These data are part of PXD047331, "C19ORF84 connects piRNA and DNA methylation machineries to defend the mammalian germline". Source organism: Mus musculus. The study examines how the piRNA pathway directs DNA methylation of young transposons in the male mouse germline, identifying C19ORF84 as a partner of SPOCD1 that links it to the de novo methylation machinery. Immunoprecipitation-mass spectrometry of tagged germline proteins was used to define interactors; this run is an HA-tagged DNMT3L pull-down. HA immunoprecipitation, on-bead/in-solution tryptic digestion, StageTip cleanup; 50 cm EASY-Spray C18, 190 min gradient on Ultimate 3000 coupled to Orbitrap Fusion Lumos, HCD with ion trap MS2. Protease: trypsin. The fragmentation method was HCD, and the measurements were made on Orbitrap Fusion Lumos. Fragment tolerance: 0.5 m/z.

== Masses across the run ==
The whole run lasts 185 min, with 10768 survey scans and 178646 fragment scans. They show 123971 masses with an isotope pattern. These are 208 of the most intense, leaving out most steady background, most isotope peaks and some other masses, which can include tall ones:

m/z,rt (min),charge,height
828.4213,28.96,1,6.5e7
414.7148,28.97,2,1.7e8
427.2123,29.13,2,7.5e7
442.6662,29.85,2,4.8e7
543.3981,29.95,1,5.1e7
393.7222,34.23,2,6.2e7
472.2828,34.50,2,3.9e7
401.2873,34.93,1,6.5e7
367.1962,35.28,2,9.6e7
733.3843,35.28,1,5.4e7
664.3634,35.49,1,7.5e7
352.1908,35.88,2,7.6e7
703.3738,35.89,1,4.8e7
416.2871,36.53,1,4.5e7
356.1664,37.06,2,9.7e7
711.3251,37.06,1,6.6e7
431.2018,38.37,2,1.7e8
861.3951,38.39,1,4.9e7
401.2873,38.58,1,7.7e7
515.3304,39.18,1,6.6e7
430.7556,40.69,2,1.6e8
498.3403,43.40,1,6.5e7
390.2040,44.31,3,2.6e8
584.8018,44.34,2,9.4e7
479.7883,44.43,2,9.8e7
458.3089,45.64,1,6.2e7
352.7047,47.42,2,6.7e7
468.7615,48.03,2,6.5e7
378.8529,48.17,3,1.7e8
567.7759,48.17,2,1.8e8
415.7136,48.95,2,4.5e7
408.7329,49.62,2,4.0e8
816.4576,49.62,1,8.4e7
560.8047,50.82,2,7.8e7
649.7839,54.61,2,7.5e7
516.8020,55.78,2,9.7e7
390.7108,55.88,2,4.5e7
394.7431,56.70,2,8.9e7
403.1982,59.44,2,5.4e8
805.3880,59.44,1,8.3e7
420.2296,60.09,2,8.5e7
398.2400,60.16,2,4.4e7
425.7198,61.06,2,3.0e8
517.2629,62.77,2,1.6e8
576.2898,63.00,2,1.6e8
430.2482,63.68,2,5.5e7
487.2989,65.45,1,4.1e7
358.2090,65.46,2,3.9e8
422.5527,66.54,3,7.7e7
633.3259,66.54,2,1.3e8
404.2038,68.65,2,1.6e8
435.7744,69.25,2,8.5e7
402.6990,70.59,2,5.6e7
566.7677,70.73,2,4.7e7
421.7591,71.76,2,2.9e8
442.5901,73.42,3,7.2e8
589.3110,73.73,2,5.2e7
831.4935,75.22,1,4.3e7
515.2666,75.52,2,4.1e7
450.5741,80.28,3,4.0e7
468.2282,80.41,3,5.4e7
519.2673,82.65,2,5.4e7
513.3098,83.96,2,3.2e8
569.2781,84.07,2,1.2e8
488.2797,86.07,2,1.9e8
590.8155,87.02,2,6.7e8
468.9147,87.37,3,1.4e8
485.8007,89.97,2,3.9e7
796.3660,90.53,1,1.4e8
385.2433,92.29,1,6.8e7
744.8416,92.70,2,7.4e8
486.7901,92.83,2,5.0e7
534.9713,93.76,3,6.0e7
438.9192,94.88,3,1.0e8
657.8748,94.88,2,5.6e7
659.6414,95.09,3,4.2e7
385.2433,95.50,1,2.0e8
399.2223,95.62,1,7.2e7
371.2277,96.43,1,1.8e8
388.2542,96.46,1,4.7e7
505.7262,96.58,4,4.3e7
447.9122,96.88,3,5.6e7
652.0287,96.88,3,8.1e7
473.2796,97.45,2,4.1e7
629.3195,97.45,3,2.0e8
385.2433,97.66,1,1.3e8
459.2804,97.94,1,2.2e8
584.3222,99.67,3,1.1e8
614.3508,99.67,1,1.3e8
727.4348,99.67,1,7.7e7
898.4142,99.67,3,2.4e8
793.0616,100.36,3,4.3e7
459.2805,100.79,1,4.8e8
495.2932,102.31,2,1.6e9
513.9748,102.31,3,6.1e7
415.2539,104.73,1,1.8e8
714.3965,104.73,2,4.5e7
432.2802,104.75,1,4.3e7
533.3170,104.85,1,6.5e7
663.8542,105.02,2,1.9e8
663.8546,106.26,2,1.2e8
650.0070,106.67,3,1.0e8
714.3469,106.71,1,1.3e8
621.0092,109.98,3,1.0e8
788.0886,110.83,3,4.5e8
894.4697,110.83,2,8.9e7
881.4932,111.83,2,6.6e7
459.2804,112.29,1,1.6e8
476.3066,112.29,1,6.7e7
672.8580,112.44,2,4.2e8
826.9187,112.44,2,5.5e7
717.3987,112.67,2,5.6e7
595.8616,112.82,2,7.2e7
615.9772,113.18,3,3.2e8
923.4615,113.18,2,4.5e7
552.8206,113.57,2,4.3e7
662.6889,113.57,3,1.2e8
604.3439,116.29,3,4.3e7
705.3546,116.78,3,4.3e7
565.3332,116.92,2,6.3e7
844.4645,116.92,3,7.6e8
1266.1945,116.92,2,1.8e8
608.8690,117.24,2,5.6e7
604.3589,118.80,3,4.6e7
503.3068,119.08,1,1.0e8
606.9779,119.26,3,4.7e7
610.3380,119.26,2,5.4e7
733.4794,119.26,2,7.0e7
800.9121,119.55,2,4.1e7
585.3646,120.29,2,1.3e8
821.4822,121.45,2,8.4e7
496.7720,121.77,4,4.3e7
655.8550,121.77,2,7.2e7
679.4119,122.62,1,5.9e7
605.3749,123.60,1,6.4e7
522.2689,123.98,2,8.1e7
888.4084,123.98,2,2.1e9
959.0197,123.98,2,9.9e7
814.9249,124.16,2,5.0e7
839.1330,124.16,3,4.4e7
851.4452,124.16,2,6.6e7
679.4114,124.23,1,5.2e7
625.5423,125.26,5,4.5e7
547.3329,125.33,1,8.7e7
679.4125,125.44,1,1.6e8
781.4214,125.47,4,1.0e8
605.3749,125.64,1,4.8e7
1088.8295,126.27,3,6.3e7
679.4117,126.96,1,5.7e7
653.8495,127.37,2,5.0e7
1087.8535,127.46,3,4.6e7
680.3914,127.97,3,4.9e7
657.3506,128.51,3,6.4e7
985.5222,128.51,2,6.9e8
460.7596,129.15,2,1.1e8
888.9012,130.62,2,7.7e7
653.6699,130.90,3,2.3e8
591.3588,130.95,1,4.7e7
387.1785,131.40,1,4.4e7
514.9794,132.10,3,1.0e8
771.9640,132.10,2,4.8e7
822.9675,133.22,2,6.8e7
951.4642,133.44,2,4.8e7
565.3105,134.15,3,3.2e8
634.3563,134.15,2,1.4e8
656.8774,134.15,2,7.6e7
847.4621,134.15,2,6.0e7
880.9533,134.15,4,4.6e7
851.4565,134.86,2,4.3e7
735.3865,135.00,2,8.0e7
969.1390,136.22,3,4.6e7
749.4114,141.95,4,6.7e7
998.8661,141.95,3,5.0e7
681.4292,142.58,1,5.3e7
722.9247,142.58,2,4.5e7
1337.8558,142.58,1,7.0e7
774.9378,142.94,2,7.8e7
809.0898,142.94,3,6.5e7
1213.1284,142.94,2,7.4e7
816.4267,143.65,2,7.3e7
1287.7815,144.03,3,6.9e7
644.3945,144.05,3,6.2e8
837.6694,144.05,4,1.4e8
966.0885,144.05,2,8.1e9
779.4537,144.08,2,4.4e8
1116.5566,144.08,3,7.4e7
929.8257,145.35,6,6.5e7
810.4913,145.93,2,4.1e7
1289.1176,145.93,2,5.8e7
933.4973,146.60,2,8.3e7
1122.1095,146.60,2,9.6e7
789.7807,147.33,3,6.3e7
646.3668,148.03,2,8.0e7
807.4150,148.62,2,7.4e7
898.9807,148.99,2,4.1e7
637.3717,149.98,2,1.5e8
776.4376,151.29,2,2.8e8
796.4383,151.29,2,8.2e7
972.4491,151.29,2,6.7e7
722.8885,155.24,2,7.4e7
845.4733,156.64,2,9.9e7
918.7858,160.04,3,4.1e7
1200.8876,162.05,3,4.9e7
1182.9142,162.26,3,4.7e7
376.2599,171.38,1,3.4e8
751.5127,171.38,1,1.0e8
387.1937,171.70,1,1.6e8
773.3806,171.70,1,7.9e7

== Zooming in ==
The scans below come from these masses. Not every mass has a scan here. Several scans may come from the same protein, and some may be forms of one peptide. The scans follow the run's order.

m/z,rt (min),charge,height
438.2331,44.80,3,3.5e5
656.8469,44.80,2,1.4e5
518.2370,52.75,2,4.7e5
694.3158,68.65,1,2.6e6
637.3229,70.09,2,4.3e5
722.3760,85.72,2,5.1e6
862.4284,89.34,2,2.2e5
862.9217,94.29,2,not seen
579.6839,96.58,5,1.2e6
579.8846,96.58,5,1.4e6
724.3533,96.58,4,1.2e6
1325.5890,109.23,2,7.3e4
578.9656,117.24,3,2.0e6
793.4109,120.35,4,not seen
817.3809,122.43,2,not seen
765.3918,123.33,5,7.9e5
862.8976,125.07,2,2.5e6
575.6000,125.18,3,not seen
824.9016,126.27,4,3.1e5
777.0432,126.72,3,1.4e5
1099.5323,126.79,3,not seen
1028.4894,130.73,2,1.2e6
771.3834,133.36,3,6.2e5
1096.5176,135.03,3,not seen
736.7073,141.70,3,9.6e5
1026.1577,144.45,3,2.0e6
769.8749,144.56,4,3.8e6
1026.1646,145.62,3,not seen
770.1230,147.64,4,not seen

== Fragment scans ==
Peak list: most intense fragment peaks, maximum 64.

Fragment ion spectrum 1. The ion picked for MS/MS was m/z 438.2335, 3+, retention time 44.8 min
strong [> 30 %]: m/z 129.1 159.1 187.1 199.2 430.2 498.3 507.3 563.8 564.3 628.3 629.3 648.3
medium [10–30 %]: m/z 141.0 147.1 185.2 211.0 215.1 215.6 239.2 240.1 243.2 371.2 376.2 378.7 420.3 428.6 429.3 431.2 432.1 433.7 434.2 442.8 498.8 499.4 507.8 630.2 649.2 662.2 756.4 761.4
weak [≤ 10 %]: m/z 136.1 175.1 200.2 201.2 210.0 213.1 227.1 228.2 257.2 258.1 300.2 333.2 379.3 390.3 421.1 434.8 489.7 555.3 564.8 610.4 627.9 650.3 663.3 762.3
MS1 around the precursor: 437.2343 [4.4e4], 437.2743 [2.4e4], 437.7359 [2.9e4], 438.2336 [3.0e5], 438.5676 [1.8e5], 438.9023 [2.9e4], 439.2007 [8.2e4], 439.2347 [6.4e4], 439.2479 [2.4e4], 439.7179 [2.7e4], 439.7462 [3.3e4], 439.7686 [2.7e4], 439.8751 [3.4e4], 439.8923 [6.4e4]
Explained peaks: y1 175.1 | y3 333.2 | y4 430.2 | y7 756.4 | y7²⁺ 378.7 | y9²⁺ 507.3 | y10²⁺ 563.8 | b2 187.1 | b3 300.2 | b4 429.3 | y6-H2O 610.4 | a2 159.1 | y6 or y11²⁺ 628.3 | y4 isotope 431.2
Candidates:
#1 GEIEQKPTPASR, 0.99
Source protein: FERM, ARHGEF and pleckstrin domain-containing protein 1 (Farp1, F8VPU2)

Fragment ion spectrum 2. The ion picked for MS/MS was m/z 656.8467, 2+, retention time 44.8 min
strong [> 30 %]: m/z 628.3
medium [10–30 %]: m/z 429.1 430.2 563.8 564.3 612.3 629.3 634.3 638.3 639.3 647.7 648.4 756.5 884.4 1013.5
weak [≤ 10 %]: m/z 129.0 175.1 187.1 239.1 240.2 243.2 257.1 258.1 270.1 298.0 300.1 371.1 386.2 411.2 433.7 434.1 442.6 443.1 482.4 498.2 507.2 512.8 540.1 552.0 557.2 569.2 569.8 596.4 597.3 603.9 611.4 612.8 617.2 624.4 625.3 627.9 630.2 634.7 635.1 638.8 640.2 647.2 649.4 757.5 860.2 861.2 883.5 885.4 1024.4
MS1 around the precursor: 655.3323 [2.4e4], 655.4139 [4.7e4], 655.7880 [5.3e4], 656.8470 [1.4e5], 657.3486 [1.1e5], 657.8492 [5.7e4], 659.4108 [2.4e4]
Same neutral mass as scan 1, in a different charge state and at about the same time. Shared peaks include scan 1's b2, b3, b4, y1, y4, y7 and y10²⁺.
Explained peaks: y1 175.1 | y4 430.2 | y6 628.3 | y7 756.5 | y8 884.4 | y9 1013.5 | y10²⁺ 563.8 | b2 187.1 | b3 300.1 | b4 429.1 | b5 557.2 | b8 883.5 | y6-NH3 611.4 | b4-H2O 411.2 | b5-NH3 540.1 | precursor-H2O²⁺ 647.7 | y6 isotope 629.3 | y7 isotope 757.5 | y8 isotope 885.4
Candidates:
#1 GEIEQKPTPASR, 0.99
Source protein: FERM, ARHGEF and pleckstrin domain-containing protein 1 (Farp1, F8VPU2)

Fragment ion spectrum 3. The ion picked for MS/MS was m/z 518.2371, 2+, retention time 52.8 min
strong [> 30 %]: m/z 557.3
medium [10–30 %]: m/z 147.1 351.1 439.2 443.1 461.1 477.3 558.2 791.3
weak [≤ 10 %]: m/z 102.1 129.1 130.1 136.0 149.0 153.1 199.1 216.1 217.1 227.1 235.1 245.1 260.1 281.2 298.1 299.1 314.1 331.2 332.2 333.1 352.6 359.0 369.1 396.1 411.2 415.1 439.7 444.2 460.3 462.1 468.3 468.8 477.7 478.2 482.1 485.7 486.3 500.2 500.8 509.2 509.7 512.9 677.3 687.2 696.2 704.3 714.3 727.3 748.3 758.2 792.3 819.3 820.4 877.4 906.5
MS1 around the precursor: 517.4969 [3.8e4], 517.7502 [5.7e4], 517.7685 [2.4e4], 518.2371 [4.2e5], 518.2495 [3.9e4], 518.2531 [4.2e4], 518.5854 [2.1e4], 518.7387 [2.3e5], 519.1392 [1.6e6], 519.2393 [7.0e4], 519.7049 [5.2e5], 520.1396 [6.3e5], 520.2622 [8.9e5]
Explained peaks: y1 147.1 | y2 260.1 | y3 331.2 | y4 460.3 | y5 557.3 | y6 704.3 | y7 791.3 | y8 906.5 | b2 245.1 | y1-H2O 129.1 | b2-H2O 227.1 | b4-H2O 461.1 | b6-H2O 687.2 | b7-H2O 758.2 | a1 102.1 | a6 677.3 | a7 748.3 | b4-H2O isotope 462.1 | y7 isotope 792.3
Candidates:
#1 EDSM(ox)PEALK, 0.99
Source protein: FERM, ARHGEF and pleckstrin domain-containing protein 1 (Farp1, F8VPU2)

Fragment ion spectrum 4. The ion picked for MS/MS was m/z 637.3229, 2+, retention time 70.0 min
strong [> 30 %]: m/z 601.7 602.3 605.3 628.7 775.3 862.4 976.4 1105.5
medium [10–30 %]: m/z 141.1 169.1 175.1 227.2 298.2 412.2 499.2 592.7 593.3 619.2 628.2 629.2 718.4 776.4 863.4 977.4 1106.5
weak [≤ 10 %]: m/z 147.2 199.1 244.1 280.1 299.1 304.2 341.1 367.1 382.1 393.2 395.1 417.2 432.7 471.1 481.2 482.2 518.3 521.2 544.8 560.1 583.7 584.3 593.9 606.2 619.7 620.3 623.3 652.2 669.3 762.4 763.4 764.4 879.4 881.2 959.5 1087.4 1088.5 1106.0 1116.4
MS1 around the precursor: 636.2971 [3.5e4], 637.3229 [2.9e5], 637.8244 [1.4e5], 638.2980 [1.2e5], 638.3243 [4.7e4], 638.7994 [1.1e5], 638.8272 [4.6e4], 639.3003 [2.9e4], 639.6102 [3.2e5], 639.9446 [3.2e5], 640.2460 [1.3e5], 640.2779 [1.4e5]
Explained peaks: y1 175.1 | y2 304.2 | y3 417.2 | y4 518.3 | y5 605.3 | y6 718.4 | y7 775.3 | y8 862.4 | y9 976.4 | y10 1105.5 | y11²⁺ 601.7 | b2 169.1 | b3 298.2 | b4 412.2 | b5 499.2 | b7 669.3 | y9-NH3 959.5 | y10-H2O 1087.4 | b3-H2O 280.1 | b4-NH3 395.1 | b5-H2O 481.2 | b7-NH3 652.2 | a2 141.1 | a5 471.1 | precursor-H2O²⁺ 628.7 | y5 isotope 606.2 | y7 isotope 776.4 | y8 isotope 863.4 | y9 isotope 977.4
Candidates:
#1 APENSGISTLER, 0.99
Source protein: FERM, ARHGEF and pleckstrin domain-containing protein 1 (Farp1, F8VPU2)

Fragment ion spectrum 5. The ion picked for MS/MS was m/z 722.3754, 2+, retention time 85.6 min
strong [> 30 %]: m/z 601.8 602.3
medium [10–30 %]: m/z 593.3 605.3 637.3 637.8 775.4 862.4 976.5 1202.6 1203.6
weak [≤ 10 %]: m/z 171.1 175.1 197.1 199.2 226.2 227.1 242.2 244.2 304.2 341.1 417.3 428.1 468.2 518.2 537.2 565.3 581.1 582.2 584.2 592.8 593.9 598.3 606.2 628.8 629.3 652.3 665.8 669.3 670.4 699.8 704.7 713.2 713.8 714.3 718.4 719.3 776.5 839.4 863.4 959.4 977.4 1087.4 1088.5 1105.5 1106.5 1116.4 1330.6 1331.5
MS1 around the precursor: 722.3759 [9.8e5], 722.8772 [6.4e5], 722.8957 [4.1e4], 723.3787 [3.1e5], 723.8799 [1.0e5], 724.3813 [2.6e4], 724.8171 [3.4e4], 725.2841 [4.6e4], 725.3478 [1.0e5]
Against scan 4, this peptide measures about 170.11 Da heavier. The peaks in common include scan 4's y4, y5, y6, y7, y8, y9, y10 and y11²⁺. Shifted by that mass: scan 4's b3 to 468.2 (b5 here), b5 to 669.3 (b7 here), b7 to 839.4 (b9 here).
Explained peaks: y1 175.1 | y2 304.2 | y3 417.3 | y4 518.2 | y5 605.3 | y6 718.4 | y7 775.4 | y8 862.4 | y9 976.5 | y10 1105.5 | y11 1202.6 | y11²⁺ 601.8 | y12²⁺ 637.3 | y13 1330.6 | b2 171.1 | b3 242.2 | b5 468.2 | b7 669.3 | b9 839.4 | y11-H2O²⁺ 592.8 | b6-NH3 565.3 | precursor-H2O²⁺ 713.2 | y5 isotope 606.2 | y6 isotope 719.3 | y7 isotope 776.5 | y8 isotope 863.4 | y9 isotope 977.4 | y10 isotope 1106.5 | y11 isotope 1203.6 | y13 isotope 1331.5
Candidates:
#1 LGAPENSGISTLER, 0.99
Source protein: FERM, ARHGEF and pleckstrin domain-containing protein 1 (Farp1, F8VPU2)

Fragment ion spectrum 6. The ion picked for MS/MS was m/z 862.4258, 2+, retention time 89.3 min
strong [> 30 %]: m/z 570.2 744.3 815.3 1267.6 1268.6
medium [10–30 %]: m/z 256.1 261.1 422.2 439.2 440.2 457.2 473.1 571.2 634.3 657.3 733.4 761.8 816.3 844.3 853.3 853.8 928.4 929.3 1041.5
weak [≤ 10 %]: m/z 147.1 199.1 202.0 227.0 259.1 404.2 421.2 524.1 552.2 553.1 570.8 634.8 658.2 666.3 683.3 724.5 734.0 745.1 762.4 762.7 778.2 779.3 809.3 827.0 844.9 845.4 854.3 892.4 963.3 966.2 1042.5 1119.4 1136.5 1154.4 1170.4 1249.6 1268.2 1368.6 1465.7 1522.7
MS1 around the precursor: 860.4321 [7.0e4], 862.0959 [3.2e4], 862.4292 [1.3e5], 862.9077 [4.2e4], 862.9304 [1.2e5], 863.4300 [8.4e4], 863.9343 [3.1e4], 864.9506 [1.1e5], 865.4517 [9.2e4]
Explained peaks: y1 147.1 | y2 261.1 | y4 473.1 | y5 570.2 | y6 657.3 | y7 744.3 | y8 815.3 | y9 928.4 | y10 1041.5 | y11 1170.4 | y12 1267.6 | y12²⁺ 634.3 | y13 1368.6 | y14 1465.7 | y14²⁺ 733.4 | y15 1522.7 | y15²⁺ 761.8 | b2 202.0 | b3 259.1 | b5 457.2 | b7 683.3 | b12 1154.4 | y5-H2O 552.2 | y12-H2O 1249.6 | b5-H2O 439.2 | b7-NH3 666.3 | b8-H2O 778.2 | b8-NH3 779.3 | b9-NH3 892.4 | b12-H2O 1136.5 | precursor-H2O²⁺ 853.3 | y6 isotope 658.2 | y7 isotope 745.1 | y8 isotope 816.3 | y9 isotope 929.3 | y10 isotope 1042.5
Candidates:
#1 SNGPTPELLASSPPDNK, 0.99
Source protein: FERM, ARHGEF and pleckstrin domain-containing protein 1 (Farp1, F8VPU2)

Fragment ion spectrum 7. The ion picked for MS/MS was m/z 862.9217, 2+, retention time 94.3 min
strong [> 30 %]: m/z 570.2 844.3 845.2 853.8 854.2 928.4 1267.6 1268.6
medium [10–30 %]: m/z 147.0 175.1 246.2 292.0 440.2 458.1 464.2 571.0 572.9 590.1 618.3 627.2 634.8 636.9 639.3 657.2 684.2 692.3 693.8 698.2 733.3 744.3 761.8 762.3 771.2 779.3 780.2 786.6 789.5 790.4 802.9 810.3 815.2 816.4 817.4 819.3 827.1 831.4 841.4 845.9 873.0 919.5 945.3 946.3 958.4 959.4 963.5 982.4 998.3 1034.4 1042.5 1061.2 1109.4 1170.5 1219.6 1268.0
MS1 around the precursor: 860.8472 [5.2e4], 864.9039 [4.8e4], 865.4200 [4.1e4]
Compared with scan 6, this peptide measures about 0.99 Da heavier. Recurring here: that scan's y1, y5, y6, y7, y8, y9, y11 and y12.
Explained peaks: y1 147.0 | y5 570.2 | y6 657.2 | y7 744.3 | y8 815.2 | y9 928.4 | y11 1170.5 | y12 1267.6 | y16²⁺ 819.3 | b5 458.1 | b7 684.2 | y6-H2O 639.3 | b5-H2O 440.2 | b8-H2O 779.3 | b10-H2O 963.5 | a2 175.1 | precursor-H2O²⁺ 854.2 | y8 isotope 816.4
Candidates:
#1 SN(deam)GPTPELLASSPPDNK, 0.95
Source protein: FERM, ARHGEF and pleckstrin domain-containing protein 1 (Farp1, F8VPU2)

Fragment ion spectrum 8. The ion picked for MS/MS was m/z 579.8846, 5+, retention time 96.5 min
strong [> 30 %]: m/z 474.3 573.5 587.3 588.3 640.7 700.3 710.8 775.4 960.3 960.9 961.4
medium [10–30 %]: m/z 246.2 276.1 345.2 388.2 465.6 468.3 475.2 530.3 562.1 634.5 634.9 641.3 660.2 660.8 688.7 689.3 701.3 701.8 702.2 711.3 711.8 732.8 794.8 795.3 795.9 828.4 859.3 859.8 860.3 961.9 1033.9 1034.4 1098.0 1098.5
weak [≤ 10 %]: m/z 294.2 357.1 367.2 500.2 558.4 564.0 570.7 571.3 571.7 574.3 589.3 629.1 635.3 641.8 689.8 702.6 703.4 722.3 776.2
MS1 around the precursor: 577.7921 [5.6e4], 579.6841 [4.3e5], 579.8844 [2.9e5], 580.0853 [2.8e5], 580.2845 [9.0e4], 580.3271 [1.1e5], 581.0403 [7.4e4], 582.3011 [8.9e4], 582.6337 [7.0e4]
Explained peaks: y2 246.2 | y3 345.2 | y4 474.3 | y5 587.3 | y5²⁺ 294.2 | y6 700.3 | y7 828.4 | y12²⁺ 689.3 | b12²⁺ 710.8 | b14²⁺ 794.8 | b15²⁺ 859.3 | b15³⁺ 573.5 | b17²⁺ 960.9 | b17³⁺ 640.7 | b19²⁺ 1098.0 | y4 isotope 475.2 | y5 isotope 588.3 | y6 isotope 701.3
Candidates:
#1 IM(ox)EFHHSHVGQTPAESDFQLLEVAR as its M+1 isotope, 0.95
Source protein: FERM, ARHGEF and pleckstrin domain-containing protein 1 (Farp1, F8VPU2)

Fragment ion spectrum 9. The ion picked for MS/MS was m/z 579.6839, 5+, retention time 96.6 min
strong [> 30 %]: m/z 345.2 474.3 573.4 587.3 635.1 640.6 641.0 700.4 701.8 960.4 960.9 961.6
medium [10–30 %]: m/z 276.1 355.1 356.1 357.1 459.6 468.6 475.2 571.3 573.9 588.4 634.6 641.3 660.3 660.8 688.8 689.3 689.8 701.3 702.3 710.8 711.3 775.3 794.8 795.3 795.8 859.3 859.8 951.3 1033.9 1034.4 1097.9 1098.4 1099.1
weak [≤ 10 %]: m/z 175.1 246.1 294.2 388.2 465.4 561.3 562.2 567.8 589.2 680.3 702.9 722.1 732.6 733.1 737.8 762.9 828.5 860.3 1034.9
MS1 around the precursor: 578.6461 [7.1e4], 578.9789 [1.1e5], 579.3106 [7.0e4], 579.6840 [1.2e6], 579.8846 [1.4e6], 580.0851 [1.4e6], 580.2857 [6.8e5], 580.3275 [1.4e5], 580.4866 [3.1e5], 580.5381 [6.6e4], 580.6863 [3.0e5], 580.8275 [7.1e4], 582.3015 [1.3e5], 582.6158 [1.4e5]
Explained peaks: y1 175.1 | y2 246.1 | y3 345.2 | y4 474.3 | y5 587.3 | y5²⁺ 294.2 | y6 700.4 | y7 828.5 | y12²⁺ 689.3 | y13²⁺ 737.8 | b12²⁺ 710.8 | b14²⁺ 794.8 | b15²⁺ 859.3 | b15³⁺ 573.4 | b17²⁺ 960.9 | b17³⁺ 641.0 | b19²⁺ 1098.4 | b12-H2O²⁺ 701.8 | y4 isotope 475.2 | y5 isotope 588.4 | y6 isotope 701.3
Candidates:
#1 IM(ox)EFHHSHVGQTPAESDFQLLEVAR, 0.99
Source protein: FERM, ARHGEF and pleckstrin domain-containing protein 1 (Farp1, F8VPU2)

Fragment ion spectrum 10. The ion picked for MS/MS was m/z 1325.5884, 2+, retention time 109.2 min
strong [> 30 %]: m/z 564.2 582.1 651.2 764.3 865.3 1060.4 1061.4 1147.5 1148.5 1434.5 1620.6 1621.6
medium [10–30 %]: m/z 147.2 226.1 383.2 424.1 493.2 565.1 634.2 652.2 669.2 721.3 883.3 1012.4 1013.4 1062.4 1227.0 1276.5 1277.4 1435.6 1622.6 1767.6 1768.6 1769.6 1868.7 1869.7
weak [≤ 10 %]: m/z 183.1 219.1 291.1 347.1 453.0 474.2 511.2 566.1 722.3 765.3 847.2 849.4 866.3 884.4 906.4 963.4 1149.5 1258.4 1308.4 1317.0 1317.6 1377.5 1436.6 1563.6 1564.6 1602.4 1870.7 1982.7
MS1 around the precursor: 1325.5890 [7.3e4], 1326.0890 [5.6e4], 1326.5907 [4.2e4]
Explained peaks: y1 147.2 | y4 474.2 | y5 634.2 | y6 721.3 | y7 849.4 | y8 906.4 | y9 963.4 | y10 1060.4 | y11 1147.5 | y12 1276.5 | y13 1377.5 | y14 1434.5 | y15 1563.6 | y16 1620.6 | y17 1767.6 | y18 1868.7 | y24²⁺ 1227.0 | b4 424.1 | b5 511.2 | b6 582.1 | b7 669.2 | b9 883.3 | y12-H2O 1258.4 | b5-H2O 493.2 | b6-H2O 564.2 | b7-H2O 651.2 | b8-H2O 764.3 | b9-H2O 865.3 | b10-H2O 1012.4 | y6 isotope 722.3 | y10 isotope 1061.4 | y11 isotope 1148.5 | y12 isotope 1277.4 | y14 isotope 1435.6 | y15 isotope 1564.6 | y16 isotope 1621.6 | y17 isotope 1768.6 | y18 isotope 1869.7
Candidates:
#1 (pyro)-QSPQSASLTFGEGTESPGGQSC(cam)QQAK, 0.99
Source protein: FERM, ARHGEF and pleckstrin domain-containing protein 1 (Farp1, F8VPU2)

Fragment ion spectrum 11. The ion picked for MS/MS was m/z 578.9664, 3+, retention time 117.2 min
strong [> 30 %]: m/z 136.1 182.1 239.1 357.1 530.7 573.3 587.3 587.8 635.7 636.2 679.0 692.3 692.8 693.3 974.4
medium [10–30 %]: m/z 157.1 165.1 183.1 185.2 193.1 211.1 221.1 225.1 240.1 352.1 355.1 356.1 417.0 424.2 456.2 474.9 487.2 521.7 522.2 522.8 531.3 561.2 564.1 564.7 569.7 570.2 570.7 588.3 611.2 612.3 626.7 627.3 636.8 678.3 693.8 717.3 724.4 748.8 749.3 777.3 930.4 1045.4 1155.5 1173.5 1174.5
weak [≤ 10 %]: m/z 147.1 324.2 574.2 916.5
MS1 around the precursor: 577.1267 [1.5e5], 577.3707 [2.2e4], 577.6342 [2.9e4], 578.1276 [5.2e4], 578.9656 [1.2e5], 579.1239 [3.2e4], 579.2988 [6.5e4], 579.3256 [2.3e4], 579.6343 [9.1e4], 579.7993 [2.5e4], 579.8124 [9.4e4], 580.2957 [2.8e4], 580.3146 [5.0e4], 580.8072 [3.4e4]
Explained peaks: y1 182.1 | y2 239.1 | y3 352.1 | b2 225.1 | b9²⁺ 487.2 | b10²⁺ 530.7 | b11 1173.5 | b11²⁺ 587.3 | b12²⁺ 635.7 | b13²⁺ 692.8 | b14²⁺ 748.8 | b15²⁺ 777.3 | y2-H2O 221.1 | b10-H2O²⁺ 521.7 | precursor-H2O³⁺ 573.3 | imm Y 136.1 | b11 isotope 1174.5
Candidates:
#1 SHQDSHPLASLPLLGY, 0.99
Source protein: FERM, ARHGEF and pleckstrin domain-containing protein 1 (Farp1, F8VPU2)

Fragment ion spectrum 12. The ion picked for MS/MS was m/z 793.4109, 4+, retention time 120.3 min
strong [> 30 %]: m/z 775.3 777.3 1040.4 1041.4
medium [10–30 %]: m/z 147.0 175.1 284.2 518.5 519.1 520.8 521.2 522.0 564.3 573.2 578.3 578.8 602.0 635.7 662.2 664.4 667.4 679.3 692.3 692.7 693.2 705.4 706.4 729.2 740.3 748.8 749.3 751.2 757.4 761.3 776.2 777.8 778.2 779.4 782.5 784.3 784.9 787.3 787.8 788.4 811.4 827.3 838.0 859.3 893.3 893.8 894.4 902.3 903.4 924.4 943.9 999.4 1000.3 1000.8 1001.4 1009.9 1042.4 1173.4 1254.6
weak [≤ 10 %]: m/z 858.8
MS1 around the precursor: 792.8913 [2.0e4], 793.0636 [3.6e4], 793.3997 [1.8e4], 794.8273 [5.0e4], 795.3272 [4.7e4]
Relative to scan 11, the neutral mass is about 1435.74 Da heavier. Shared peaks include scan 11's b12²⁺, b14²⁺ and b15²⁺.
Explained peaks: y1 147.0 | y2 284.2 | y9 1040.4 | y9²⁺ 520.8 | y11 1254.6 | y15²⁺ 838.0 | y18²⁺ 999.4 | y23³⁺ 827.3 | b6 692.3 | b12²⁺ 635.7 | b14²⁺ 748.8 | b15²⁺ 777.3 | a7 761.3 | b8 or b17²⁺ 902.3 | y9 isotope 1041.4
Candidates:
#1 SHQDSHPLASLPLLGYSLTIPSESENIHK, 0.99
Source protein: FERM, ARHGEF and pleckstrin domain-containing protein 1 (Farp1, F8VPU2)

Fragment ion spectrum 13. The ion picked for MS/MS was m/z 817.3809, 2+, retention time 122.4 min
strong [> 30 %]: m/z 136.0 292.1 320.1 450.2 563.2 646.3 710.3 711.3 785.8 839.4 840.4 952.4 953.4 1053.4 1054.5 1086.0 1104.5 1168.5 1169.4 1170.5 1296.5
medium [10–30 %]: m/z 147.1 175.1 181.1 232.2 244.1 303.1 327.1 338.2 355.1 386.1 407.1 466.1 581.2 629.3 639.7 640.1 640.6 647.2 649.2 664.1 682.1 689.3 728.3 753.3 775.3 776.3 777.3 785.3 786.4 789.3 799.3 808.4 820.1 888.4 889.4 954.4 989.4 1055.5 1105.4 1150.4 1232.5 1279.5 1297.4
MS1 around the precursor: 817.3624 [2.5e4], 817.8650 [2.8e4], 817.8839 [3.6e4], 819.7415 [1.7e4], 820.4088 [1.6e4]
Explained peaks: y2 232.2 | y3 303.1 | y4 450.2 | y5 563.2 | y6 710.3 | y7 839.4 | y8 952.4 | y9 1053.4 | y10 1168.5 | y11 1296.5 | y11²⁺ 649.2 | b3 338.2 | b4 466.1 | b5 581.2 | b6 682.1 | y10-H2O 1150.4 | y11-NH3 1279.5 | b3-H2O 320.1 | b6-H2O 664.1 | b7-H2O 777.3 | a2 147.1 | y1 or b2 175.1 | precursor-H2O²⁺ 808.4 | imm Y 136.0 | y6 isotope 711.3 | y7 isotope 840.4 | y8 isotope 953.4 | y10 isotope 1169.4 | y11 isotope 1297.4
Candidates:
#1 SSYQDTLEFLM(ox)AGR, 0.99
Source protein: FERM, ARHGEF and pleckstrin domain-containing protein 1 (Farp1, F8VPU2)

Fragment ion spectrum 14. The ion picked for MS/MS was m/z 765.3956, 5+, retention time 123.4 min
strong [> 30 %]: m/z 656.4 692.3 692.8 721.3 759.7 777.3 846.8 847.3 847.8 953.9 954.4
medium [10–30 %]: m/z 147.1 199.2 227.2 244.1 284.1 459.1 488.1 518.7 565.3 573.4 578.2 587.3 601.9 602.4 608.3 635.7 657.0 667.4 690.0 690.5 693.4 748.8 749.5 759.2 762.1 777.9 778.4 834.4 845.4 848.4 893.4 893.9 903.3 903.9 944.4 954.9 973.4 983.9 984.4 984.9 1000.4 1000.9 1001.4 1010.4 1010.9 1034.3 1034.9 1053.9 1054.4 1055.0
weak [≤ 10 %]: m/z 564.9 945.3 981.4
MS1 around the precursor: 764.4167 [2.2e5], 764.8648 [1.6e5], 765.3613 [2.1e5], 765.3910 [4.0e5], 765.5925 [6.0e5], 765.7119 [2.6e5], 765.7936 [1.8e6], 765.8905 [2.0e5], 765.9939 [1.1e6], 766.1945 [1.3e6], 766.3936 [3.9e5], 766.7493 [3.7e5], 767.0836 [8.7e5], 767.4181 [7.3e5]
Compared with scan 12, the neutral mass is about 652.33 Da heavier. Recurring here: that scan's b6, b15²⁺ and y1. Shifted by that mass, divided by the ion's charge: that scan's y9²⁺ to 846.8 (y14²⁺ here).
Explained peaks: y1 147.1 | y11²⁺ 690.5 | y14²⁺ 846.8 | y16²⁺ 953.9 | y17²⁺ 1010.4 | y18²⁺ 1054.4 | b6 692.3 | b9 973.4 | b11²⁺ 587.3 | b13²⁺ 692.8 | b15²⁺ 777.3 | precursor-H2O⁵⁺ 762.1
Candidates:
#1 SHQDSHPLASLPLLGYSLTIPSESENIHKDYVFK, 0.90
Source protein: FERM, ARHGEF and pleckstrin domain-containing protein 1 (Farp1, F8VPU2)

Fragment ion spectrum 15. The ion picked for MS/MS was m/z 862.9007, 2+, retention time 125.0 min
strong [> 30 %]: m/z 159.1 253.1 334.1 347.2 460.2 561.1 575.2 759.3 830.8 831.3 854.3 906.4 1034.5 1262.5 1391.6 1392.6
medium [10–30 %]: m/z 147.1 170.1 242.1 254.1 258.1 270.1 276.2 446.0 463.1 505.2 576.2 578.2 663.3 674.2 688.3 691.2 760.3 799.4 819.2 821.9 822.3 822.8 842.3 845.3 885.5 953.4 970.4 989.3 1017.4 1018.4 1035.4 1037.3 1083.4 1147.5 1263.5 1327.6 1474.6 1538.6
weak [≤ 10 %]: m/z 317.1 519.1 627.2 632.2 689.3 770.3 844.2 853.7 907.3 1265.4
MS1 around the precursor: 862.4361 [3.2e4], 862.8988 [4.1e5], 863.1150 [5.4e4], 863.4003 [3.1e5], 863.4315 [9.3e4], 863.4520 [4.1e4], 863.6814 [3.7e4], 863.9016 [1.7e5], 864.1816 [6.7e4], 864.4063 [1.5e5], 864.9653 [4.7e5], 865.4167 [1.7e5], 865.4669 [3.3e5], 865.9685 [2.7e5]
Explained peaks: y1 147.1 | y2 276.2 | y3 347.2 | y4 460.2 | y5 575.2 | y6 688.3 | y7 759.3 | y8 906.4 | y9 1034.5 | y10 1147.5 | y11 1262.5 | y12 1391.6 | y13 1538.6 | y13²⁺ 770.3 | b2 334.1 | b3 463.1 | b4 578.2 | b5 691.2 | b6 819.2 | b8 1037.3 | b10 1265.4 | y2-H2O 258.1 | y9-NH3 1017.4 | b3-NH3 446.0 | b5-NH3 674.2 | a5 663.3 | precursor-H2O²⁺ 854.3 | y5 isotope 576.2 | y6 isotope 689.3 | y7 isotope 760.3 | y8 isotope 907.3 | y9-NH3 isotope 1018.4 | y9 isotope 1035.4 | y11 isotope 1263.5 | y12 isotope 1392.6
Candidates:
#1 WM(ox)EDIQM(ox)AIDLAEK, 0.99
Source protein: FERM, ARHGEF and pleckstrin domain-containing protein 1 (Farp1, F8VPU2)

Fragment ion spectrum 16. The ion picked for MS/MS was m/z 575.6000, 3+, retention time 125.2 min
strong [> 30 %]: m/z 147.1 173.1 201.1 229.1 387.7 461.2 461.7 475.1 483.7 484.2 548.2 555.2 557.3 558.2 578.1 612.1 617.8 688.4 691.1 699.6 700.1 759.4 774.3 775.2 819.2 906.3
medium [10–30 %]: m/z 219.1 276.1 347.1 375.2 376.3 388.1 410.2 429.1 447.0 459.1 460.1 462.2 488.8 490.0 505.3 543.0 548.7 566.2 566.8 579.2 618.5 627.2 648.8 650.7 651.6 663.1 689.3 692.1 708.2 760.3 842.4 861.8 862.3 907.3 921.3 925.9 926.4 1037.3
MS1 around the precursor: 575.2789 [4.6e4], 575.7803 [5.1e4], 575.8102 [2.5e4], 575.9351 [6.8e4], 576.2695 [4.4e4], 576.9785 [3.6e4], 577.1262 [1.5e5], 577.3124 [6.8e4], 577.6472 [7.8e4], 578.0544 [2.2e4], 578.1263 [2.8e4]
The same neutral mass as scan 15, in a different charge state and at about the same time. Shared peaks include that scan's b8, y1, y2, y3, y4, y6, y7 and y8.
Explained peaks: y1 147.1 | y2 276.1 | y3 347.1 | y4 460.1 | y6 688.4 | y7 759.4 | y8 906.3 | b4 578.1 | b5 691.1 | b6 819.2 | b7²⁺ 483.7 | b8 1037.3 | b9-H2O²⁺ 566.8 | b4 isotope 579.2 | y6 isotope 689.3 | y7 isotope 760.3 | y8 isotope 907.3
Candidates:
#1 WM(ox)EDIQM(ox)AIDLAEK, 0.99
Source protein: FERM, ARHGEF and pleckstrin domain-containing protein 1 (Farp1, F8VPU2)

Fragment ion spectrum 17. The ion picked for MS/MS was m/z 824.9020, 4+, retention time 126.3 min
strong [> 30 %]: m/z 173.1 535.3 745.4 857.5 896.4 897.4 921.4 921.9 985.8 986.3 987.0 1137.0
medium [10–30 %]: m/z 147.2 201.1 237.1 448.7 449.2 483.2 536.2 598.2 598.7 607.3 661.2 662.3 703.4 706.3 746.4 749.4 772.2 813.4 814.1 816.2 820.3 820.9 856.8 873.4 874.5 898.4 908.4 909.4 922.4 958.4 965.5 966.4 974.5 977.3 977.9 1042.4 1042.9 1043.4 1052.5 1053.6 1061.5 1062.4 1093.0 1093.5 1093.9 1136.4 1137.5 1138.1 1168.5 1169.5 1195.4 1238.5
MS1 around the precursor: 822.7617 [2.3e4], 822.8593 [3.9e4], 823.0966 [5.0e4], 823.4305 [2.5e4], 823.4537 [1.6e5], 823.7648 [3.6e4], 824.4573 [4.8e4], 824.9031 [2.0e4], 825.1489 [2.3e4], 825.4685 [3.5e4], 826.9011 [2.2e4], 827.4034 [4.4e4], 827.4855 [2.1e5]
Explained peaks: y5 662.3 | y7 896.4 | y7²⁺ 448.7 | y9 1052.5 | y10 1238.5 | y13²⁺ 813.4 | y14²⁺ 856.8 | y15²⁺ 921.9 | y16²⁺ 986.3 | y17²⁺ 1042.4 | y18²⁺ 1093.5 | b2 237.1 | b5 535.3 | b7 745.4 | b8 908.4 | b9²⁺ 483.2 | b11²⁺ 607.3 | b9 or b17²⁺ 965.5 | b5 isotope 536.2 | y7 isotope 897.4 | b8 isotope 909.4 | y9 isotope 1053.6
Candidates:
#1 VHGQLPLYGM(ox)TIEESEEEWGVPHC(cam)LTLR, 0.99
Source protein: FERM, ARHGEF and pleckstrin domain-containing protein 1 (Farp1, F8VPU2)

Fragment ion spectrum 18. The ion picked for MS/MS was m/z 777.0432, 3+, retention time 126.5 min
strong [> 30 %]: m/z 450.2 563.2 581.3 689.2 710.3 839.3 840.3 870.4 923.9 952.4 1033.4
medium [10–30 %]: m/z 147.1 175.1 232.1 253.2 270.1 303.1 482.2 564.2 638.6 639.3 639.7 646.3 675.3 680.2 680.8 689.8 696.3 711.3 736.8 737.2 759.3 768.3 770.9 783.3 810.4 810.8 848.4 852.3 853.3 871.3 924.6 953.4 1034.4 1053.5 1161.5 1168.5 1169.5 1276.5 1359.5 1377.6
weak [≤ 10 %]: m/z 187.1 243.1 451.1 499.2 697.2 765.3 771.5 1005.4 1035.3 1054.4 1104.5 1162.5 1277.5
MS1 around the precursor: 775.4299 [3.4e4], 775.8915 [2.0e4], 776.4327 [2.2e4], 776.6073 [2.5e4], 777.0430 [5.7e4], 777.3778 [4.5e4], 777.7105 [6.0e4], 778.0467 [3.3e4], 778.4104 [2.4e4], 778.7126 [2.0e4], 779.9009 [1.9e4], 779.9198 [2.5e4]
Relative to scan 13, the neutral mass is about 695.36 Da heavier. Shared peaks include that scan's y3, y4, y5, y6, y7, y8, y9 and y10. Shifted by that mass: scan 13's b3 to 1033.4 (b9 here), b4 to 1161.5 (b10 here), b5 to 1276.5 (b11 here), b6 to 1377.6 (b12 here).
Explained peaks: y1 175.1 | y2 232.1 | y3 303.1 | y4 450.2 | y5 563.2 | y6 710.3 | y7 839.3 | y8 952.4 | y9 1053.5 | y10 1168.5 | y16²⁺ 924.6 | b2 270.1 | b4 482.2 | b6 696.3 | b7 783.3 | b8 870.4 | b9 1033.4 | b10 1161.5 | b11 1276.5 | b11²⁺ 638.6 | b12 1377.6 | b12²⁺ 689.2 | b14²⁺ 810.4 | b2-NH3 253.2 | b8-H2O 852.3 | b12-H2O 1359.5 | b12-H2O²⁺ 680.2 | b13-H2O²⁺ 736.8 | b10²⁺ or b5 581.3 | precursor-H2O³⁺ 770.9 | y4 isotope 451.1 | y5 isotope 564.2 | b6 isotope 697.2 | y6 isotope 711.3 | y7 isotope 840.3 | b8 isotope 871.3 | y8 isotope 953.4 | b9 isotope 1034.4 | y9 isotope 1054.4 | b10 isotope 1162.5 | y10 isotope 1169.5 | b11 isotope 1277.5
Candidates:
#1 LRPDVN(deam)SSYQDTLEFLM(ox)AGR, 0.98
Source protein: FERM, ARHGEF and pleckstrin domain-containing protein 1 (Farp1, F8VPU2)

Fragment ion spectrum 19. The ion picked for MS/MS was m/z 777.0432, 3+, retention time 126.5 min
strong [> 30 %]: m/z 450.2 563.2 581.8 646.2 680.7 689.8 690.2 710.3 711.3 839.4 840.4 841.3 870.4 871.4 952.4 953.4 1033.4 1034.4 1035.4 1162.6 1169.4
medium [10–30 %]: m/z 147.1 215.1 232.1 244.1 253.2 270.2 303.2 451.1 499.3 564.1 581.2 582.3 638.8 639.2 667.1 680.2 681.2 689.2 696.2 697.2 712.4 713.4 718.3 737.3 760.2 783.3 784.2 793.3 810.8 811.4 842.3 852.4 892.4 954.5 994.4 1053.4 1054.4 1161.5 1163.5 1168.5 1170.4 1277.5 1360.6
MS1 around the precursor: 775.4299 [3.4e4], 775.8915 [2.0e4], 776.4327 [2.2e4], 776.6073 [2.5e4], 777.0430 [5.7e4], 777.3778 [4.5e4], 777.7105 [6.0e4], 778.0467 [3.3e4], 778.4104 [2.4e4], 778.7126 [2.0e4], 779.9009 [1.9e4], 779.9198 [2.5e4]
Same precursor as scan 18 and at about the same time. Shared peaks include scan 18's y3, y4, y5, y6, y7, y8, y9 and y10.
Explained peaks: y2 232.1 | y3 303.2 | y4 450.2 | y5 563.2 | y6 710.3 | y7 839.4 | y8 952.4 | y9 1053.4 | y10 1168.5 | b2 270.2 | b6 696.2 | b7 783.3 | b8 870.4 | b9 1033.4 | b10 1161.5 | b11²⁺ 639.2 | b12²⁺ 689.8 | b14²⁺ 810.8 | y2-NH3 215.1 | b2-NH3 253.2 | b8-H2O 852.4 | b12-NH3 1360.6 | b12-H2O²⁺ 680.2 | b5 or b10²⁺ 581.2 | b13-NH3²⁺ or b13-H2O²⁺ 737.3 | y5 isotope 564.1 | b6 isotope 697.2 | b7 isotope 784.2
Candidates:
#1 LRPDVN(deam)SSYQDTLEFLM(ox)AGR, 0.80
#2 another sequence or form, 0.20
Source protein: FERM, ARHGEF and pleckstrin domain-containing protein 1 (Farp1, F8VPU2), if the peptide is right

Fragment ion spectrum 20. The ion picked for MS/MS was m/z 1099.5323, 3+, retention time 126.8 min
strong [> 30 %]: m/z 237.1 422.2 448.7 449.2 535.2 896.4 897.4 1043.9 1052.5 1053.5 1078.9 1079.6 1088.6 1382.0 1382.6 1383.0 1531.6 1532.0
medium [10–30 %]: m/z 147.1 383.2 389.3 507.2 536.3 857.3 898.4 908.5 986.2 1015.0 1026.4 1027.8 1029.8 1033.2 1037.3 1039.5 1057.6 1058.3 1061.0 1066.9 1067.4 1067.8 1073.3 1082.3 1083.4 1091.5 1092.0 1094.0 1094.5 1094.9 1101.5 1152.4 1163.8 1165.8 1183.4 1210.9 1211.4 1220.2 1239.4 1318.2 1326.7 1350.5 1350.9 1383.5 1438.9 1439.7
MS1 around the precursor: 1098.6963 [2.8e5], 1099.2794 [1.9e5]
Same neutral mass as scan 17, at another charge and at about the same time. Recurring here: that scan's b2, b5, b8, y7, y7²⁺, y9 and y16²⁺.
Explained peaks: y3 389.3 | y7 896.4 | y7²⁺ 448.7 | y9 1052.5 | y14²⁺ 857.3 | y16²⁺ 986.2 | y23²⁺ 1382.0 | b2 237.1 | b4 422.2 | b5 535.2 | b8 908.5 | b12 1326.7 | b18²⁺ 1029.8 | b23²⁺ 1318.2 | b10-H2O 1094.5 | a5 507.2 | b5 isotope 536.3 | y9 isotope 1053.5
Candidates:
#1 VHGQLPLYGM(ox)TIEESEEEWGVPHC(cam)LTLR, 0.90
Source protein: FERM, ARHGEF and pleckstrin domain-containing protein 1 (Farp1, F8VPU2)

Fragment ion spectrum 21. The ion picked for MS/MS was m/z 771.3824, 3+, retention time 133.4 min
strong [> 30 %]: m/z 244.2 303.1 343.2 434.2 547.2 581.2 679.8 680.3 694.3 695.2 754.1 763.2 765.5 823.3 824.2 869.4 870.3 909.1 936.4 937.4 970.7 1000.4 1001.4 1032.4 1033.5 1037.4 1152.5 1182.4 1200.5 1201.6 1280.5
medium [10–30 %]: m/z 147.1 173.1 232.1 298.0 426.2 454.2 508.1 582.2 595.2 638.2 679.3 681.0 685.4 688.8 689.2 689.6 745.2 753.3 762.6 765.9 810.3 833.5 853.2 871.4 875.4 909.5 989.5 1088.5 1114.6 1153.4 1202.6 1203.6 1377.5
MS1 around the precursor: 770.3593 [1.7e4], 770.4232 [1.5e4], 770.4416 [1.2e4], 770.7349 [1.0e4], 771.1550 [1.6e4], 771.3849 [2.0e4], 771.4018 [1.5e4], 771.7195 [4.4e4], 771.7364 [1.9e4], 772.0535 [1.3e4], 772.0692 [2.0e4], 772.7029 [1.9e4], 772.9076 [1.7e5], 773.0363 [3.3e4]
Compared with scan 18, the neutral mass is about 16.98 Da lighter. Shared peaks include scan 18's b11²⁺, b12²⁺, b14²⁺, y2 and y3.
Explained peaks: y2 232.1 | y3 303.1 | y4 434.2 | y5 547.2 | y6 694.3 | y7 823.3 | y8 936.4 | y9 1037.4 | y10 1152.5 | y11 1280.5 | y13²⁺ 765.9 | b5 581.2 | b8 869.4 | b9 1032.4 | b11²⁺ 638.2 | b12²⁺ 688.8 | b13²⁺ 745.2 | b14²⁺ 810.3 | b12-H2O²⁺ 679.8 | y7 isotope 824.2 | b8 isotope 870.3 | y8 isotope 937.4 | y10 isotope 1153.4
Candidates:
#1 LRPDVNSSYQDTLEFLMAGR, 0.99
Source protein: FERM, ARHGEF and pleckstrin domain-containing protein 1 (Farp1, F8VPU2)

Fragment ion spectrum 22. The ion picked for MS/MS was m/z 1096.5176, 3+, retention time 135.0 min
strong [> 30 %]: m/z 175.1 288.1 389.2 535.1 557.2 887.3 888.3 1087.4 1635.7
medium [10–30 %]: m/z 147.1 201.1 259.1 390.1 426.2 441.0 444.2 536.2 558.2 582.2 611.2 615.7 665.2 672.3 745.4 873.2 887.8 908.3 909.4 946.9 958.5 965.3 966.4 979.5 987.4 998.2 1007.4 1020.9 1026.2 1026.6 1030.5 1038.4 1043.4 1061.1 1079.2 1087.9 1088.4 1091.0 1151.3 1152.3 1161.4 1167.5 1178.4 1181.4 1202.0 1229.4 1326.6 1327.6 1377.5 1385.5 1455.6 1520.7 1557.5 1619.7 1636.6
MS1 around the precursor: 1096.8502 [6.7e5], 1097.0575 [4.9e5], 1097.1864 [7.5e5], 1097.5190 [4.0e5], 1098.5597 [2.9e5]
Relative to scan 20, this peptide measures about 9.04 Da lighter. The peaks in common include that scan's b5, b12 and y3. Shifted by that mass, divided by the ion's charge: that scan's y7 to 887.3, y7²⁺ to 444.2, y9 to 1043.4, y23²⁺ to 1377.5.
Explained peaks: y1 175.1 | y2 288.1 | y3 389.2 | y7 887.3 | y7²⁺ 444.2 | y9 1043.4 | y10 1229.4 | y23²⁺ 1377.5 | b5 535.1 | b7 745.4 | b10²⁺ 557.2 | b12 1326.6 | b13 1455.6 | b20²⁺ 1151.3 | b27²⁺ 1557.5 | b18-H2O²⁺ 1020.9 | b9 or b17²⁺ 965.3 | y17²⁺ or b27³⁺ 1038.4 | y3 isotope 390.1
Candidates:
#1 VHGQLPLYGM(ox)TIEESEEEWGVPHC(triox)LTLR, 0.85
#2 another sequence or form, 0.15
Source protein: FERM, ARHGEF and pleckstrin domain-containing protein 1 (Farp1, F8VPU2)

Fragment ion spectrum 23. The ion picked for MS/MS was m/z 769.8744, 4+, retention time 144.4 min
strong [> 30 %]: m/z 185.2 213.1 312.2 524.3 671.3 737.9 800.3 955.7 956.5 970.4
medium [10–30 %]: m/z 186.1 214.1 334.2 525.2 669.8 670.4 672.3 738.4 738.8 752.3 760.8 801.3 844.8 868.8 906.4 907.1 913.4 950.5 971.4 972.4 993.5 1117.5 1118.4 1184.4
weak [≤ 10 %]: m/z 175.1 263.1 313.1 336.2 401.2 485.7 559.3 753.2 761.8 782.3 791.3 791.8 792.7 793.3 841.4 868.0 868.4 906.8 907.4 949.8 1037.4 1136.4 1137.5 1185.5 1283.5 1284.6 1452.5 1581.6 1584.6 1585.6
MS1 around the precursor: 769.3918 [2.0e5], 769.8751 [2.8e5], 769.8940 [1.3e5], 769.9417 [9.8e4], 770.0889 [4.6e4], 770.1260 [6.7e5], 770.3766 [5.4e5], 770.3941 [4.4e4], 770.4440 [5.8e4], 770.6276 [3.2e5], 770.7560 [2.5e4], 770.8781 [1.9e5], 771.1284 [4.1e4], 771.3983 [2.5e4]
Explained peaks: y1 175.1 | y2 312.2 | y4 524.3 | y4²⁺ 263.1 | y5 671.3 | y5²⁺ 336.2 | y6 800.3 | y6²⁺ 401.2 | y7 913.4 | y8 970.4 | y8²⁺ 485.7 | y9 1117.5 | y9²⁺ 559.3 | y12 1452.5 | y13 1581.6 | y13²⁺ 791.3 | y19²⁺ 1136.4 | y22³⁺ 868.4 | y23³⁺ 906.4 | y24³⁺ 955.7 | y25³⁺ 993.5 | b2 213.1 | b11 1283.5 | a2 185.2 | y4 isotope 525.2 | y5 isotope 672.3 | y6 isotope 801.3 | y8 isotope 971.4 | y9 isotope 1118.4 | b11 isotope 1284.6
Candidates:
#1 VLFDAVC(cam)NHLNLVEGDYFGLEFPDHR, 0.99
Source protein: FERM, ARHGEF and pleckstrin domain-containing protein 1 (Farp1, F8VPU2)

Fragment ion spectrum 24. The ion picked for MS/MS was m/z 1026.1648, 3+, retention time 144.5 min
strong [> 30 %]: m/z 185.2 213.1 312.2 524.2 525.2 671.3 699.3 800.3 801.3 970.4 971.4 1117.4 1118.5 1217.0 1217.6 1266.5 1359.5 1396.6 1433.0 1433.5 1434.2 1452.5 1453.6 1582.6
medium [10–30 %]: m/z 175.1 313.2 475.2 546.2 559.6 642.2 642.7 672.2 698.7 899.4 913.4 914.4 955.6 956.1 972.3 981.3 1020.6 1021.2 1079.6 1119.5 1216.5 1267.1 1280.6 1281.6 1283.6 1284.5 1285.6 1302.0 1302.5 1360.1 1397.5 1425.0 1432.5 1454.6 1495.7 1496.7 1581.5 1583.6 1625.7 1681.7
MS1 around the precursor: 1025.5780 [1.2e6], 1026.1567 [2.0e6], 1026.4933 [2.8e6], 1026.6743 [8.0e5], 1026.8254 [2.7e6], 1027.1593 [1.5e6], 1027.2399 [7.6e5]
The same neutral mass as scan 23, at another charge and at about the same time. Recurring here: scan 23's y5, y6, y7, y8, y9, y12, y13 and y24³⁺.
Explained peaks: y1 175.1 | y2 312.2 | y4 524.2 | y5 671.3 | y6 800.3 | y7 913.4 | y8 970.4 | y9 1117.4 | y10 1280.6 | y12 1452.5 | y13 1581.5 | y18²⁺ 1079.6 | y20²⁺ 1217.0 | y22²⁺ 1302.0 | y23²⁺ 1359.5 | y24²⁺ 1433.0 | y24³⁺ 955.6 | b2 213.1 | b4 475.2 | b5 546.2 | b11 1283.6 | b11²⁺ 642.2 | b12 1396.6 | b12²⁺ 699.3 | b13 1495.7 | b15 1681.7 | b16²⁺ 899.4 | a2 185.2 | y4 isotope 525.2 | y5 isotope 672.2 | y6 isotope 801.3 | y7 isotope 914.4 | y8 isotope 971.4 | y10 isotope 1281.6 | b11 isotope 1284.5 | b12 isotope 1397.5 | b13 isotope 1496.7
Candidates:
#1 VLFDAVC(cam)NHLNLVEGDYFGLEFPDHR, 0.90
Source protein: FERM, ARHGEF and pleckstrin domain-containing protein 1 (Farp1, F8VPU2)

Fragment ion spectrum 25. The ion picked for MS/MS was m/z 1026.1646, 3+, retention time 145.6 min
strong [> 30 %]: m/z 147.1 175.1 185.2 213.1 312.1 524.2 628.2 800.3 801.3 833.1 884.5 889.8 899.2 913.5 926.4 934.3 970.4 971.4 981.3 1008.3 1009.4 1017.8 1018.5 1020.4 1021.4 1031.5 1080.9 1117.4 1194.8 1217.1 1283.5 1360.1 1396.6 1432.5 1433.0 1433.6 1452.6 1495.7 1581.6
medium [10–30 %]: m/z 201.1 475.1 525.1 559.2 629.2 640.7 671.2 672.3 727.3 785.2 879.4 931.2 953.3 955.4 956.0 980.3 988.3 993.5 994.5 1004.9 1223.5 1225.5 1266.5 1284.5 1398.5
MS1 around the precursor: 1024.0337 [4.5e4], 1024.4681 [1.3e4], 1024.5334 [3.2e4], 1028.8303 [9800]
The same precursor as scan 24. Shared peaks include scan 24's y6, y7, y8, y9, y12, y13, y24²⁺ and y24³⁺.
Explained peaks: y1 175.1 | y2 312.1 | y4 524.2 | y5 671.2 | y6 800.3 | y7 913.5 | y8 970.4 | y9 1117.4 | y9²⁺ 559.2 | y10²⁺ 640.7 | y12 1452.6 | y12²⁺ 727.3 | y13 1581.6 | y24²⁺ 1433.0 | y24³⁺ 955.4 | b2 213.1 | b4 475.1 | b11 1283.5 | b12 1396.6 | b13 1495.7 | b16²⁺ 899.2 | b17²⁺ 980.3 | a2 185.2 | b11-NH3 or y21²⁺ 1266.5 | precursor-H2O³⁺ 1020.4 | y6 isotope 801.3 | y8 isotope 971.4 | b11 isotope 1284.5
Candidates:
#1 VLFDAVC(cam)NHLNLVEGDYFGLEFPDHR, 0.99
Source protein: FERM, ARHGEF and pleckstrin domain-containing protein 1 (Farp1, F8VPU2)

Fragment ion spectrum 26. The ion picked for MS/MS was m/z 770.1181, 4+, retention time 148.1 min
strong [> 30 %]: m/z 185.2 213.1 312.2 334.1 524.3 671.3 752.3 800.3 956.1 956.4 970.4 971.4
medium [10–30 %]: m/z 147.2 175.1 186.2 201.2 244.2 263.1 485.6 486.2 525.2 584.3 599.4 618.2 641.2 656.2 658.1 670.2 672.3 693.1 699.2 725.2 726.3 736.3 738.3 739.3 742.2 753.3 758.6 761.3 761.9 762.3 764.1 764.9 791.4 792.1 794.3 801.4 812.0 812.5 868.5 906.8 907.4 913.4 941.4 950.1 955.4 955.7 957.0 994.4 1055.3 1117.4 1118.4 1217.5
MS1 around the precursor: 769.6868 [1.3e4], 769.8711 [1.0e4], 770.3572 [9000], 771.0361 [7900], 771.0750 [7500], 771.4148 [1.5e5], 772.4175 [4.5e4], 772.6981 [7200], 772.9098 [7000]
Explained peaks: y1 175.1 | y2 312.2 | y4 524.3 | y5 671.3 | y6 800.3 | y7 913.4 | y8 970.4 | y9 1117.4 | y13²⁺ 791.4 | y16²⁺ 955.4 | y19³⁺ 758.6 | y20³⁺ 812.0 | y24³⁺ 956.1 | b2 213.1 | a2 185.2 | y5 isotope 672.3 | y6 isotope 801.4 | y8 isotope 971.4 | y9 isotope 1118.4
Candidates:
#1 VLFDAVC(cam)NHLN(deam)LVEGDYFGLEFPDHR, 0.50
#2 VLFDAVC(cam)N(deam)HLNLVEGDYFGLEFPDHR, 0.40
The site of the modification is ambiguous.
Source protein: FERM, ARHGEF and pleckstrin domain-containing protein 1 (Farp1, F8VPU2)

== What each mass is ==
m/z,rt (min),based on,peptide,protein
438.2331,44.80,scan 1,GEIEQKPTPASR,Farp1
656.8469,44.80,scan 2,GEIEQKPTPASR,Farp1
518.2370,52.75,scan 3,EDSM(ox)PEALK,Farp1
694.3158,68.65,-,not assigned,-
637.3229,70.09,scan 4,APENSGISTLER,Farp1
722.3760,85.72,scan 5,LGAPENSGISTLER,Farp1
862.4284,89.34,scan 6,SNGPTPELLASSPPDNK,Farp1
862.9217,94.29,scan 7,SN(deam)GPTPELLASSPPDNK,Farp1
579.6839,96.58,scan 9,IM(ox)EFHHSHVGQTPAESDFQLLEVAR,Farp1
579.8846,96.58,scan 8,IM(ox)EFHHSHVGQTPAESDFQLLEVAR as its M+1 isotope,Farp1
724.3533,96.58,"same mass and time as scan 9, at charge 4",IM(ox)EFHHSHVGQTPAESDFQLLEVAR,Farp1
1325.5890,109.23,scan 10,(pyro)-QSPQSASLTFGEGTESPGGQSC(cam)QQAK,Farp1
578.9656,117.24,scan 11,SHQDSHPLASLPLLGY,Farp1
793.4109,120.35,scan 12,SHQDSHPLASLPLLGYSLTIPSESENIHK,Farp1
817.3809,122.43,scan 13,SSYQDTLEFLM(ox)AGR,Farp1
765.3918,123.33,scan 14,SHQDSHPLASLPLLGYSLTIPSESENIHKDYVFK,Farp1
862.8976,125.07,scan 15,WM(ox)EDIQM(ox)AIDLAEK,Farp1
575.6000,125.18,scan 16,WM(ox)EDIQM(ox)AIDLAEK,Farp1
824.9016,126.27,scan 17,VHGQLPLYGM(ox)TIEESEEEWGVPHC(cam)LTLR,Farp1
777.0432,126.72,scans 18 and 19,LRPDVN(deam)SSYQDTLEFLM(ox)AGR,Farp1
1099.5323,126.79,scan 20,VHGQLPLYGM(ox)TIEESEEEWGVPHC(cam)LTLR,Farp1
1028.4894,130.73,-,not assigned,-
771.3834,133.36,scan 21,LRPDVNSSYQDTLEFLMAGR,Farp1
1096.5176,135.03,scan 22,VHGQLPLYGM(ox)TIEESEEEWGVPHC(triox)LTLR,Farp1
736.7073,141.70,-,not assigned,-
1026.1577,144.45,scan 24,VLFDAVC(cam)NHLNLVEGDYFGLEFPDHR,Farp1
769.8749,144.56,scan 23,VLFDAVC(cam)NHLNLVEGDYFGLEFPDHR,Farp1
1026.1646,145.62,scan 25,VLFDAVC(cam)NHLNLVEGDYFGLEFPDHR,Farp1
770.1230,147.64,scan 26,VLFDAVC(cam)NHLN(deam)LVEGDYFGLEFPDHR (site uncertain),Farp1

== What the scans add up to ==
- Scans 1, 2, 3, 4, 5, 6, 7, 8, 9, 10, 11, 12, 13, 14, 15, 16, 17, 18, 20, 21, 22, 23, 24, 25 and 26: 15 peptides of FERM, ARHGEF and pleckstrin domain-containing protein 1 (Farp1, F8VPU2). These scans cover residues 2-27, 64-89, 196-220, 280-299, 388-413, 575-583, 804-831, 850-880 and 969-1002 of its 1048 residues. Scan 19 may belong here too.